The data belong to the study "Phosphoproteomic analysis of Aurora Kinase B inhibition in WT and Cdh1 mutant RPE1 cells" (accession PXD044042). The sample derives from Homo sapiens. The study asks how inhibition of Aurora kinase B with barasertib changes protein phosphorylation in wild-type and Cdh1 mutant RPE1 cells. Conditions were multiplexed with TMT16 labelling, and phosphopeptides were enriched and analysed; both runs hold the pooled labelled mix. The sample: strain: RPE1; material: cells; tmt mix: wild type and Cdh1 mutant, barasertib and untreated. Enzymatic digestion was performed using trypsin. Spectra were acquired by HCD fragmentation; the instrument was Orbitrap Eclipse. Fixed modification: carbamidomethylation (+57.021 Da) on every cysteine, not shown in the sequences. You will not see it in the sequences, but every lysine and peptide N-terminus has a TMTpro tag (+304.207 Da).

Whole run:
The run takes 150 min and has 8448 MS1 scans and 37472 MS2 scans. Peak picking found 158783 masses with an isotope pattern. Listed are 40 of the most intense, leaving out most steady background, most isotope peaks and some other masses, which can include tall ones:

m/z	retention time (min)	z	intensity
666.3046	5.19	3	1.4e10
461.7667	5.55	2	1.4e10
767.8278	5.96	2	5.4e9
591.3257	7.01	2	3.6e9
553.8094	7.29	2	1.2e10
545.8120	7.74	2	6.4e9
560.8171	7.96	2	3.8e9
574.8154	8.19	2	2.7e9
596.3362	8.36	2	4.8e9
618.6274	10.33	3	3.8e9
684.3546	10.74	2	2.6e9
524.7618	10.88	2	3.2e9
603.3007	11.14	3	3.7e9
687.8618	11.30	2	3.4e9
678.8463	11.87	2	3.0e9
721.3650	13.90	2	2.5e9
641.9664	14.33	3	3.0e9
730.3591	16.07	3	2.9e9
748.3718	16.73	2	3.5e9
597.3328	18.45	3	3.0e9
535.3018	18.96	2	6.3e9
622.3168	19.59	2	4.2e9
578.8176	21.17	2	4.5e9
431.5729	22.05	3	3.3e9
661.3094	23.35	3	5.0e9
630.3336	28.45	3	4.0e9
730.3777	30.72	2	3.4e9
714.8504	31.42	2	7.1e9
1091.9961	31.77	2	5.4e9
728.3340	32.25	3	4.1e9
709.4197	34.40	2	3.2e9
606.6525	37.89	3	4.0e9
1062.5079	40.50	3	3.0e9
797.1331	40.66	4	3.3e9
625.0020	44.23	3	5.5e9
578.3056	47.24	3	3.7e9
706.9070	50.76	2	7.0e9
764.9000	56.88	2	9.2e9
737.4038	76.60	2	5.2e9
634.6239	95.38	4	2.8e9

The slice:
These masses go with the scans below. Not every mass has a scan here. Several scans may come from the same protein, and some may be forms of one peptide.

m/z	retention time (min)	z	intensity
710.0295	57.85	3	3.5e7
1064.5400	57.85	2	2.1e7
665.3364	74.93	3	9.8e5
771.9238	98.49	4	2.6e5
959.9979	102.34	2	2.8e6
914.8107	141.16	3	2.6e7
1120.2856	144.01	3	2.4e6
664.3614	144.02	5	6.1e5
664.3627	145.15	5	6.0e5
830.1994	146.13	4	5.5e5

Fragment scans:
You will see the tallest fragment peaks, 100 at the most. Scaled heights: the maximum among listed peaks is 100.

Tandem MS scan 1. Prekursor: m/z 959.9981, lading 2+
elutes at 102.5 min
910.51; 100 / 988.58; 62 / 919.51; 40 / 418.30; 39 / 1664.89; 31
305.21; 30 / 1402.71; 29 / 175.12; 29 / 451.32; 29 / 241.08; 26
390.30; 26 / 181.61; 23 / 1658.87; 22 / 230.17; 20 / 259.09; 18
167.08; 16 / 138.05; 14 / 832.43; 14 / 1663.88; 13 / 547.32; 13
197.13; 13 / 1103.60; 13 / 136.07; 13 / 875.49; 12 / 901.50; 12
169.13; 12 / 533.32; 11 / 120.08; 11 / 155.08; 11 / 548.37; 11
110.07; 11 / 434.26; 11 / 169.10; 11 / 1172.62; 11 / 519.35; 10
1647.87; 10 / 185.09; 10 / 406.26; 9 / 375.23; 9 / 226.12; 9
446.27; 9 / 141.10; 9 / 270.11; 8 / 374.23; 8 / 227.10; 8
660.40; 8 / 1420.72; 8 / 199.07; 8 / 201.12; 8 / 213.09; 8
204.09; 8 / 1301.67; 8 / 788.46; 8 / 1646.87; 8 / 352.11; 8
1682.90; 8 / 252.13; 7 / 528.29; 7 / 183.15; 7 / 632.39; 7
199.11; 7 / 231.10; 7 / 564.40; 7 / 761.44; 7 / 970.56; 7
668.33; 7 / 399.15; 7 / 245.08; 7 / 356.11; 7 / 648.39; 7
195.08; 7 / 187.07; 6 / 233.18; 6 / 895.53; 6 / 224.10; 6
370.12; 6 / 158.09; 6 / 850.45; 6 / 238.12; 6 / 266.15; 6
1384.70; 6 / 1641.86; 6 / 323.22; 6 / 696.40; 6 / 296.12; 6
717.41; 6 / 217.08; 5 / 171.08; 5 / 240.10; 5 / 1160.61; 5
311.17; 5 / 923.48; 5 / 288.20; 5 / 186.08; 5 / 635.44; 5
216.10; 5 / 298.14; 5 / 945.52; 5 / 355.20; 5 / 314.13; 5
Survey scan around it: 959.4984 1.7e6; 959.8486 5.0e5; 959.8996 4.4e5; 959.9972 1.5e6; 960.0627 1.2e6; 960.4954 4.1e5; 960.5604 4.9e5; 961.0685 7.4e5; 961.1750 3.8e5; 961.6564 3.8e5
Peaks accounted for:
175.12: y1 +R
288.20: y2 +I
375.23: y3 +S
446.27: y4 +A
547.32: y5 +T
660.40: y6 +L
788.46: y7 +Q
875.49: y8 +S
988.58: y9 +L
1103.60: y10 +D
418.30: b1 +I
519.35: b2 +T
648.39: b3 +E
158.09: y1-17
970.56: y9-18
1172.62: y11-98
1301.67: y12-98
1402.71: y13-98
717.41: b4-98
832.43: b5-98
945.52: b6-98
1160.61: b8-98
390.30: a1
910.51: prec-98^2+
305.21: intact tag
Ranked matches:
- ITES[Phospho]DLSQLTASIR picked at isotope +1 - 99%

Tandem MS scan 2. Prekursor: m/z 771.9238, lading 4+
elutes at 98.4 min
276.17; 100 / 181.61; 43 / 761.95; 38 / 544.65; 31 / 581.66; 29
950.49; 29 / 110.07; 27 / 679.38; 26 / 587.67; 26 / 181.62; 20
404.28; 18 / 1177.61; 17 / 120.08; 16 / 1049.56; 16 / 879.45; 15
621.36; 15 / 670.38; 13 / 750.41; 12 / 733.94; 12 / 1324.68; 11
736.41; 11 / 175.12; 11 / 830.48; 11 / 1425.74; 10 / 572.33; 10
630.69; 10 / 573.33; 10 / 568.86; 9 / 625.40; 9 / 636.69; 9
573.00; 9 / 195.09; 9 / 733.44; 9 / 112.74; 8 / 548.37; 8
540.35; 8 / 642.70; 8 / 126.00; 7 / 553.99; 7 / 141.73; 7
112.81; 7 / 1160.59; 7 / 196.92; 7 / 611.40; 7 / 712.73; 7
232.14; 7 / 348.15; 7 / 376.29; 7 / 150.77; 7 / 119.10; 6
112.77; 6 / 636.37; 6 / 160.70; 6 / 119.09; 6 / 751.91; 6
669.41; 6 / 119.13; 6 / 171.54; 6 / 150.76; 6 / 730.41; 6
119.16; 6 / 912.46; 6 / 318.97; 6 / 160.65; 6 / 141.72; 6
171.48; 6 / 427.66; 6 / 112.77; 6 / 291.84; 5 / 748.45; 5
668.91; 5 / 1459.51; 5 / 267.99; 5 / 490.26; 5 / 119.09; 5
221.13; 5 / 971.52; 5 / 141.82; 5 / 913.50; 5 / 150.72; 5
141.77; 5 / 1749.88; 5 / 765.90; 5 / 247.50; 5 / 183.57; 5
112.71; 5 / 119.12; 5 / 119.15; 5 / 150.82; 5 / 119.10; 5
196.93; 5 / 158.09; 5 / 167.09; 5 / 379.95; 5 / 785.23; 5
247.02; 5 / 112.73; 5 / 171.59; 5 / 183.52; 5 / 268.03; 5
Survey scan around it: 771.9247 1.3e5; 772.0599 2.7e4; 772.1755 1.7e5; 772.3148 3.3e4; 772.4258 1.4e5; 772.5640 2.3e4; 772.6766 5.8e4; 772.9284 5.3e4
Peaks accounted for:
175.12: y1 +R
276.17: y2 +T
490.26: y4 +VD
750.41: y6 +FI
879.45: y7 +E
950.49: y8 +A
1049.56: y9 +V
1177.61: y10 +Q
1324.68: y11 +F
1425.74: y12 +T
404.28: b1 +V
540.35: b4^2+ +WGK
568.86: b5^2+ +G
625.40: b6^2+ +L
668.91: b7^2+ +S
733.44: b8^2+ +E
761.95: b9^2+ +G
830.48: b10^2+ +H
553.99: b10^3+
587.67: b11^3+ +T
636.69: b12^3+ +F
679.38: b13^3+ +Q
158.09: y1-17
1160.59: y10-17
376.29: a1
167.09: internal GH-28
195.09: internal GH
348.15: internal AEF
110.07: Imm-H
120.08: Imm-F
669.41: b7^2+ isotope
733.94: b8^2+ isotope
Ranked matches:
- VWGKGLSEGHTFQVAEFIVDTR - 99%

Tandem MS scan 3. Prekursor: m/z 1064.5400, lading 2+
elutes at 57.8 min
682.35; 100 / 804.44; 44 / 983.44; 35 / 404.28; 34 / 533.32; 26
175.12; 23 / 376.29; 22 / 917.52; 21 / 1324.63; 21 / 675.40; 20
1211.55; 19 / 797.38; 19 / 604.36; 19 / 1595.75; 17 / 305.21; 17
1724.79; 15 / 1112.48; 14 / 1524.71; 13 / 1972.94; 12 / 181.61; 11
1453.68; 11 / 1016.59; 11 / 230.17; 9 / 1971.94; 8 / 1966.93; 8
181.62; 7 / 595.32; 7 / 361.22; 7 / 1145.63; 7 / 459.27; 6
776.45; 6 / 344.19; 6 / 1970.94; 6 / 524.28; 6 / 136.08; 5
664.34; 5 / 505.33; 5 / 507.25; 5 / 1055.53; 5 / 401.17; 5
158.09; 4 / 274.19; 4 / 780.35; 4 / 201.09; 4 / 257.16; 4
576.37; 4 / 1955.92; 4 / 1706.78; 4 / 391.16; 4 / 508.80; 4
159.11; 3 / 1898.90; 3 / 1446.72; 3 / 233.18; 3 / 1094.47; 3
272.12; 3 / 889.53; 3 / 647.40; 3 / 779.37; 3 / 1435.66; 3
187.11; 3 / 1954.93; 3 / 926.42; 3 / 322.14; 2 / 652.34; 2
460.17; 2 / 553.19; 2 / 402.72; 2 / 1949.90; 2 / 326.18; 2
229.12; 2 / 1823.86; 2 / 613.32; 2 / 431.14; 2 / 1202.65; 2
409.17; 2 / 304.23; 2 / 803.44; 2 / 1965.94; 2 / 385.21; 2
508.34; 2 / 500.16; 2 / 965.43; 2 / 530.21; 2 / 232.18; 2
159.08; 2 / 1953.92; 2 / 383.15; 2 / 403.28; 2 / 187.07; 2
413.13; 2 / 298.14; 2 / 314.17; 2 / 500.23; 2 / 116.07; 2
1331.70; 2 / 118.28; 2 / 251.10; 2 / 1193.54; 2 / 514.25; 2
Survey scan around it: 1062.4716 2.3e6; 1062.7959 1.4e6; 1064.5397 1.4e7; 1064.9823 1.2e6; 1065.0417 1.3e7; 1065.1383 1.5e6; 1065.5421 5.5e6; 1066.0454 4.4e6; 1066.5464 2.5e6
Peaks accounted for:
175.12: y1 +R
274.19: y2 +V
361.22: y3 +S
524.28: y4 +Y
595.32: y5 +A
682.35: y6 +S
797.38: y7 +D
926.42: y8 +E
983.44: y9 +G
1112.48: y10 +E
1211.55: y11 +V
1324.63: y12 +I
1453.68: y13 +E
1524.71: y14 +A
1595.75: y15 +A
1724.79: y16 +E
404.28: b1 +V
533.32: b2 +E
604.36: b3 +A
675.40: b4 +A
804.44: b5 +E
917.52: b6 +I
1016.59: b7 +V
1145.63: b8 +E
1202.65: b9 +G
1331.70: b10 +E
1446.72: b11 +D
158.09: y1-17
257.16: y2-17
344.19: y3-17
507.25: y4-17
664.34: y6-18
779.37: y7-18
780.35: y7-17
965.43: y9-18
1094.47: y10-18
1193.54: y11-18
1435.66: y13-18
1706.78: y16-18
376.29: a1
505.33: a2
576.37: a3
647.40: a4
776.45: a5
889.53: a6
1055.53: prec-18^2+
159.08: internal SA
159.11: internal SV-28
187.07: internal EG
187.11: internal SV
201.09: internal EA
229.12: internal VE
251.10: internal YS
272.12: internal EAA
314.17: internal AEI
322.14: internal SAY
385.21: internal AAEI
401.17: internal EAAE
409.17: internal SAYS
431.14: internal EGED
136.08: Imm-Y
305.21: intact tag
Ranked matches:
- VEAAEIVEGEDSAYSVR - 99%

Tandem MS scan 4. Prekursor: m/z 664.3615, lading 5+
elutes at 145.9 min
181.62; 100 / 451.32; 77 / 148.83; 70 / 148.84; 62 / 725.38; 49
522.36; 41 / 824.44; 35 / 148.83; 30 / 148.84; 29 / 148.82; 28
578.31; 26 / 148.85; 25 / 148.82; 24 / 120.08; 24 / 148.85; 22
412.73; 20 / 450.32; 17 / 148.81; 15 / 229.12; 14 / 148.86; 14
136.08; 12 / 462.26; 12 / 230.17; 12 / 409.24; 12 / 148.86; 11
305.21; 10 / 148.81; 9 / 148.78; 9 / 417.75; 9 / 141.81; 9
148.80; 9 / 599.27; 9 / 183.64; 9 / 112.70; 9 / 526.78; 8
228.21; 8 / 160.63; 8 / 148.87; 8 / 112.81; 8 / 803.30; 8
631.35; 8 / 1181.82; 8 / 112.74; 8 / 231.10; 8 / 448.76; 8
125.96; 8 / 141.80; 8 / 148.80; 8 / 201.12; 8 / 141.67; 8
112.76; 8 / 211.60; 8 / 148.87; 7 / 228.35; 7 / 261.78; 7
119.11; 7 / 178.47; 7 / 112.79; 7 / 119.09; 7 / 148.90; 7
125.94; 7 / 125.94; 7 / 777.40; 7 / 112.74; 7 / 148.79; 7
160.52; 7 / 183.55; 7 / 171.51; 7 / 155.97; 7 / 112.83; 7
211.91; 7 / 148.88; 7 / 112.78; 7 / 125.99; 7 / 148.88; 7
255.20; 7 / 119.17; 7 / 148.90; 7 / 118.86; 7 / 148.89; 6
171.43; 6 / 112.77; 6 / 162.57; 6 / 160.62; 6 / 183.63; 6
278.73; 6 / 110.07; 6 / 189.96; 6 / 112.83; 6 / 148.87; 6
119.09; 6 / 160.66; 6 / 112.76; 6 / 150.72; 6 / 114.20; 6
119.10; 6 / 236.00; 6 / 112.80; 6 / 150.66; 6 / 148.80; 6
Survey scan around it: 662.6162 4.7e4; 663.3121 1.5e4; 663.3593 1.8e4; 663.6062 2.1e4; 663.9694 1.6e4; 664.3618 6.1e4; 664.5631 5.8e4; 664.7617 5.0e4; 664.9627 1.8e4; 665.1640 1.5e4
Peaks accounted for:
451.32: y1 +K
522.36: y2 +A
417.75: y5^2+ +PSQ
578.31: b3 +SAD
725.38: b4 +F
824.44: b5 +V
409.24: y5-17^2+
120.08: Imm-F
305.21: intact tag
Ranked matches:
- SADFVVEAIGTEVGTLGFSIEGPSQAK - 60%

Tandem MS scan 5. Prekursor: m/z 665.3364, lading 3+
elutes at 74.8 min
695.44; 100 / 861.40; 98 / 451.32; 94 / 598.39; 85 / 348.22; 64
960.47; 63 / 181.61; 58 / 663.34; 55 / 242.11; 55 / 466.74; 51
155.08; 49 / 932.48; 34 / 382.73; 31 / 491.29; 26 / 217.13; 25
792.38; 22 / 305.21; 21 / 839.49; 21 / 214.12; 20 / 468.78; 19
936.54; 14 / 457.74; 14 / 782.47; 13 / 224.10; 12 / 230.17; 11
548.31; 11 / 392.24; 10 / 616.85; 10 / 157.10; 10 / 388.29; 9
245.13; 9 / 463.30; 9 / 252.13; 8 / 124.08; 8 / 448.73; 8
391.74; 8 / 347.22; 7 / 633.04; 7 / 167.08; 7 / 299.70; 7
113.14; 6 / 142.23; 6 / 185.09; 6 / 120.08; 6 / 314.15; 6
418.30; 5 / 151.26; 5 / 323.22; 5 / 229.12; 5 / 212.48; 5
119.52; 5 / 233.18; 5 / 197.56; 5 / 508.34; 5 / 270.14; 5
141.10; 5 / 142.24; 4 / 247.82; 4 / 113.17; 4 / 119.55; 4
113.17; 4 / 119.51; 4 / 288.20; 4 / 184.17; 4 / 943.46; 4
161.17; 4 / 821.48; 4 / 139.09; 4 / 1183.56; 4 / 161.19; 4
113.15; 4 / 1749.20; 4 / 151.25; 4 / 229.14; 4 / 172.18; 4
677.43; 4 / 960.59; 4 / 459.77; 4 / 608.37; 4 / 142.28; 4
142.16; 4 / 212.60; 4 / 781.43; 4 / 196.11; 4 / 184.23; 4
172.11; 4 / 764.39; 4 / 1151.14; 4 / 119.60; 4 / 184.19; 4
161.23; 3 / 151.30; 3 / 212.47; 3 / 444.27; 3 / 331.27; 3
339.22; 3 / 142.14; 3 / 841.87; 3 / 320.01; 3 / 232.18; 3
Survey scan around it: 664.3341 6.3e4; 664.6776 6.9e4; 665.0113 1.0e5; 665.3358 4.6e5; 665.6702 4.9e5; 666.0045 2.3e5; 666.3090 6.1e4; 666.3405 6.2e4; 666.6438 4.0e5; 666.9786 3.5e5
Peaks accounted for:
451.32: y1 +K
598.39: y2 +F
299.70: y2^2+
695.44: y3 +P
348.22: y3^2+
782.47: y4 +S
391.74: y4^2+
839.49: y5 +G
936.54: y6 +P
468.78: y6^2+
491.29: b1 +W
548.31: b2 +G
663.34: b3 +D
792.38: b4 +E
677.43: y3-18
382.73: y4-18^2+
821.48: y5-18
459.77: y6-18^2+
861.40: b5-98
960.47: b6-98
463.30: a1
764.39: a4
155.08: internal PG
157.10: internal SP-28
167.08: internal SP-18
185.09: internal SP
217.13: internal PF-28
224.10: internal PGS-18
242.11: internal PGS
245.13: internal PF
120.08: Imm-F
305.21: intact tag
Ranked matches:
- WGDES[Phospho]VPGSPFK - 99%

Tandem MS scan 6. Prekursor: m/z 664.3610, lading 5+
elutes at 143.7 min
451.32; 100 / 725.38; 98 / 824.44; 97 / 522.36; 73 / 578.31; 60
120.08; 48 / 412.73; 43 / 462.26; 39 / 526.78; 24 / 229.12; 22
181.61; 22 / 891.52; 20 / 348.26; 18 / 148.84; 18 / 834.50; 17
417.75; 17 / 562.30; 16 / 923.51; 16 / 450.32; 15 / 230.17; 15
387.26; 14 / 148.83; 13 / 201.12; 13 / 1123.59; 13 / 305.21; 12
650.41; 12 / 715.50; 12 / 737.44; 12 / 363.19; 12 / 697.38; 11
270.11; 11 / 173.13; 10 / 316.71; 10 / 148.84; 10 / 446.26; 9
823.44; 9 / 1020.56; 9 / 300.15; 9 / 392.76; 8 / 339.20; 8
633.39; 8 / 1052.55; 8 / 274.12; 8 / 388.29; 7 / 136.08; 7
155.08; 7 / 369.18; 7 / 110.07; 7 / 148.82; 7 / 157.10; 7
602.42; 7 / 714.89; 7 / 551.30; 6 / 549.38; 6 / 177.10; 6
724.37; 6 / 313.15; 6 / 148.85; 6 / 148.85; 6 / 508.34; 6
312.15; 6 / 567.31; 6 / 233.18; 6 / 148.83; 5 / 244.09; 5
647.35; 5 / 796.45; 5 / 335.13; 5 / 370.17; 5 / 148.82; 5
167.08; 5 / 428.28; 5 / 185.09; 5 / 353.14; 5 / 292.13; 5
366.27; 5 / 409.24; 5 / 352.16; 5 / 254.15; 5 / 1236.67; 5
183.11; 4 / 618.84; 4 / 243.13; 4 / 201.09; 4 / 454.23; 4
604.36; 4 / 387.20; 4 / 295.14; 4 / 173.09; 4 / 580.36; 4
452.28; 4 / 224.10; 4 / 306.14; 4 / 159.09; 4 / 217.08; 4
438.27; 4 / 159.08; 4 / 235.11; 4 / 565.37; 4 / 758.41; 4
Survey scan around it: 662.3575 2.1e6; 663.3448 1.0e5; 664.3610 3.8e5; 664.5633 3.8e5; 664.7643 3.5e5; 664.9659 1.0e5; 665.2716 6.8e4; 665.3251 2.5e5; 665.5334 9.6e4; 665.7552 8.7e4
Peaks accounted for:
451.32: y1 +K
522.36: y2 +A
650.41: y3 +Q
737.44: y4 +S
834.50: y5 +P
417.75: y5^2+
891.52: y6 +G
446.26: y6^2+
1020.56: y7 +E
578.31: b3 +SAD
725.38: b4 +F
824.44: b5 +V
923.51: b6 +V
1052.55: b7 +E
1123.59: b8 +A
1236.67: b9 +I
633.39: y3-17
409.24: y5-17^2+
697.38: a4
796.45: a5
155.08: internal GP
157.10: internal VG
159.08: internal GT
167.08: internal PS-18
173.09: internal EA-28
173.13: internal SI-28
183.11: internal SI-18
185.09: internal PS
201.09: internal EA
201.12: internal SI
229.12: internal VE
235.11: internal FS
243.13: internal IE
274.12: internal GFS-18
292.13: internal GFS
295.14: internal PSQ-18
300.15: internal VEA
313.15: internal PSQ
370.17: internal GPSQ
120.08: Imm-F
305.21: intact tag
Ranked matches:
- SADFVVEAIGTEVGTLGFSIEGPSQAK - 99%

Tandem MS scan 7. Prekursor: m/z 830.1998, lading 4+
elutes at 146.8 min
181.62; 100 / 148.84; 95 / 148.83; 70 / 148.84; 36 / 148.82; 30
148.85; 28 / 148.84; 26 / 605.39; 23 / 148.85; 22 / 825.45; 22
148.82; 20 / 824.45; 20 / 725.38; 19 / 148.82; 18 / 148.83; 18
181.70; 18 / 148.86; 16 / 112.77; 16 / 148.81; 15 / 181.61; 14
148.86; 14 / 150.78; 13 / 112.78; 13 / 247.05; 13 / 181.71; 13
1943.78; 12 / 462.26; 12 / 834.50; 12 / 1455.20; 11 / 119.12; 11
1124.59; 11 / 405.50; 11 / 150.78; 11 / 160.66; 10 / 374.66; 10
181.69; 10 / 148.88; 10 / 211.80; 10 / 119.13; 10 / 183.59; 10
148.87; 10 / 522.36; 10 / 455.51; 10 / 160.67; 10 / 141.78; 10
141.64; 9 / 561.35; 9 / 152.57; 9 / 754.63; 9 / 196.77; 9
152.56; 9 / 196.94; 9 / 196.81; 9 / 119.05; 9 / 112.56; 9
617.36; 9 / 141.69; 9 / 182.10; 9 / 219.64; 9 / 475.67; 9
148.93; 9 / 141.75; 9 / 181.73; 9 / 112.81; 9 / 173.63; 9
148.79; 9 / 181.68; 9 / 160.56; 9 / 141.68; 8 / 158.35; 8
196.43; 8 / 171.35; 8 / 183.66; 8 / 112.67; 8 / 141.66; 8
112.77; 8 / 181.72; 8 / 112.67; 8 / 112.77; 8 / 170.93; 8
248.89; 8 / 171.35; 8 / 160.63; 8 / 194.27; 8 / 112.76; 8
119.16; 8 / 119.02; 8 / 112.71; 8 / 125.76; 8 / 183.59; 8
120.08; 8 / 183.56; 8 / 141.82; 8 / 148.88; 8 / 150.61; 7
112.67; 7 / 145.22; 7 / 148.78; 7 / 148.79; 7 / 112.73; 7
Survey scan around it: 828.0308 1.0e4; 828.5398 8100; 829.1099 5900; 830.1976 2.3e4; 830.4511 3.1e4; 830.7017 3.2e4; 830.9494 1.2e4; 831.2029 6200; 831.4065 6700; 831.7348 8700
The same neutral mass as scan 6, in a different charge state, but 3 min later. Shared peaks include scan 6's b4, b5, y2 and y5.
Peaks accounted for:
522.36: y2 +AK
834.50: y5 +PSQ
725.38: b4
824.45: b5 +V
1124.59: y20-18^2+
120.08: Imm-F
Ranked matches:
- SADFVVEAIGTEVGTLGFSIEGPSQAK - 60%

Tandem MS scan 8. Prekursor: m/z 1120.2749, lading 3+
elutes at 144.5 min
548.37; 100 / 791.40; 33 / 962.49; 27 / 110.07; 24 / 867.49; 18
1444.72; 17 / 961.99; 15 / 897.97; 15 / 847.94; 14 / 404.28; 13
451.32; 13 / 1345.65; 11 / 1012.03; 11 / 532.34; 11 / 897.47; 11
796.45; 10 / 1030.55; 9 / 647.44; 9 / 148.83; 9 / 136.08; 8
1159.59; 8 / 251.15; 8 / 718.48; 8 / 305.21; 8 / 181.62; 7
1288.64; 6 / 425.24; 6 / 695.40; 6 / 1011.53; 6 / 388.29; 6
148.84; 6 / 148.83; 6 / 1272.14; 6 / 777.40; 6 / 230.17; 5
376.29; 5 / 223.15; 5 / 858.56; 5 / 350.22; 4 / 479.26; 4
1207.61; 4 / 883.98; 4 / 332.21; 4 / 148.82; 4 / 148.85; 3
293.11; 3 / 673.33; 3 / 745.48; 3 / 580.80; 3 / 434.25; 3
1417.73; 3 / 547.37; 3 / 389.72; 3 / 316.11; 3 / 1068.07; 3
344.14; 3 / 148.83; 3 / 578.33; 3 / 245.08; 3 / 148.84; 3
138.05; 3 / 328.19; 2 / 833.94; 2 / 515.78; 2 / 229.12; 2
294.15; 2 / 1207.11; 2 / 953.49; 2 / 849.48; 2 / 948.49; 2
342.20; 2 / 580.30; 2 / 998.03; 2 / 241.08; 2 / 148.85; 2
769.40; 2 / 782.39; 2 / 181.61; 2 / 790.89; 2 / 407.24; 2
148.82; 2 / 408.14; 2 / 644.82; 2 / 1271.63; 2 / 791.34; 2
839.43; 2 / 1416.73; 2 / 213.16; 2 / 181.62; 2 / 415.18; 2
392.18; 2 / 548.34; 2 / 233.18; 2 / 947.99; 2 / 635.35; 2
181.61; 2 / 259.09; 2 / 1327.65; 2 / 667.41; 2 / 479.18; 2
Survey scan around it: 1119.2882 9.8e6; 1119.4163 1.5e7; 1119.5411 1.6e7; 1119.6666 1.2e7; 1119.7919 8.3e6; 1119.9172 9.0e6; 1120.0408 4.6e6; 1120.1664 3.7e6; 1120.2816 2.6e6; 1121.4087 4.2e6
Peaks accounted for:
451.32: y1 +K
548.37: y2 +P
647.44: y3 +V
718.48: y4 +A
404.28: b1 +V
532.34: b2 +Q
695.40: b3 +Y
796.45: b4 +T
867.49: b5 +A
1030.55: b6 +Y
1159.59: b7 +E
1288.64: b8 +E
1345.65: b9 +G
1444.72: b10 +V
791.40: b11^2+ +H
847.94: b12^2+ +L
897.47: b13^2+ +V
961.99: b14^2+ +E
1011.53: b15^2+ +V
1068.07: b16^2+ +L
1207.11: b18^2+ +YD
1271.63: b19^2+ +E
849.48: b5-18
1327.65: b9-18
782.39: b11-18^2+
953.49: b14-17^2+
376.29: a1
667.41: a3
1416.73: a10
213.16: internal LV
223.15: internal HL-28
229.12: internal VE
241.08: internal EE-18
245.08: internal DE
251.15: internal HL
259.09: internal EE
293.11: internal YE
294.15: internal GVH
316.11: internal EEG
328.19: internal VEV
342.20: internal LVE
344.14: internal DEV
350.22: internal VHL
392.18: internal LYD
407.24: internal GVHL
408.14: internal YDE
415.18: internal EEGV
479.18: internal YEEG
479.26: internal HLVE
110.07: Imm-H
136.08: Imm-Y
305.21: intact tag
897.97: b13^2+ isotope
962.49: b14^2+ isotope
1012.03: b15^2+ isotope
1207.61: b18^2+ isotope
1272.14: b19^2+ isotope
1417.73: a10 isotope
Ranked matches:
- VQYTAYEEGVHLVEVLYDEVAVPK - 99%

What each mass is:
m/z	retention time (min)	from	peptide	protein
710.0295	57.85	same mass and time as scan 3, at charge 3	VEAAEIVEGEDSAYSVR	FLNC
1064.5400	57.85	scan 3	VEAAEIVEGEDSAYSVR	FLNC
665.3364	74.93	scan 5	WGDES[Phospho]VPGSPFK	FLNC
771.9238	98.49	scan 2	VWGKGLSEGHTFQVAEFIVDTR	FLNC
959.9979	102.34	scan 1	ITES[Phospho]DLSQLTASIR picked at isotope +1	FLNC
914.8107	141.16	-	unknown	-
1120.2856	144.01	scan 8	VQYTAYEEGVHLVEVLYDEVAVPK	FLNC
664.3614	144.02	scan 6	SADFVVEAIGTEVGTLGFSIEGPSQAK	FLNC
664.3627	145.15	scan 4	SADFVVEAIGTEVGTLGFSIEGPSQAK (uncertain)	FLNC, if the peptide is right
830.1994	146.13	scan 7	SADFVVEAIGTEVGTLGFSIEGPSQAK (uncertain)	FLNC, if the peptide is right

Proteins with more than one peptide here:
- Scans 1, 2, 3, 5, 6 and 8: 6 peptides of Filamin-C (FLNC, Q14315). These scans cover residues 589-615, 1314-1337, 1969-1982, 2046-2067, 2261-2277 and 2710-2721 of its 2725 residues. Scans 4 and 7 may belong here too.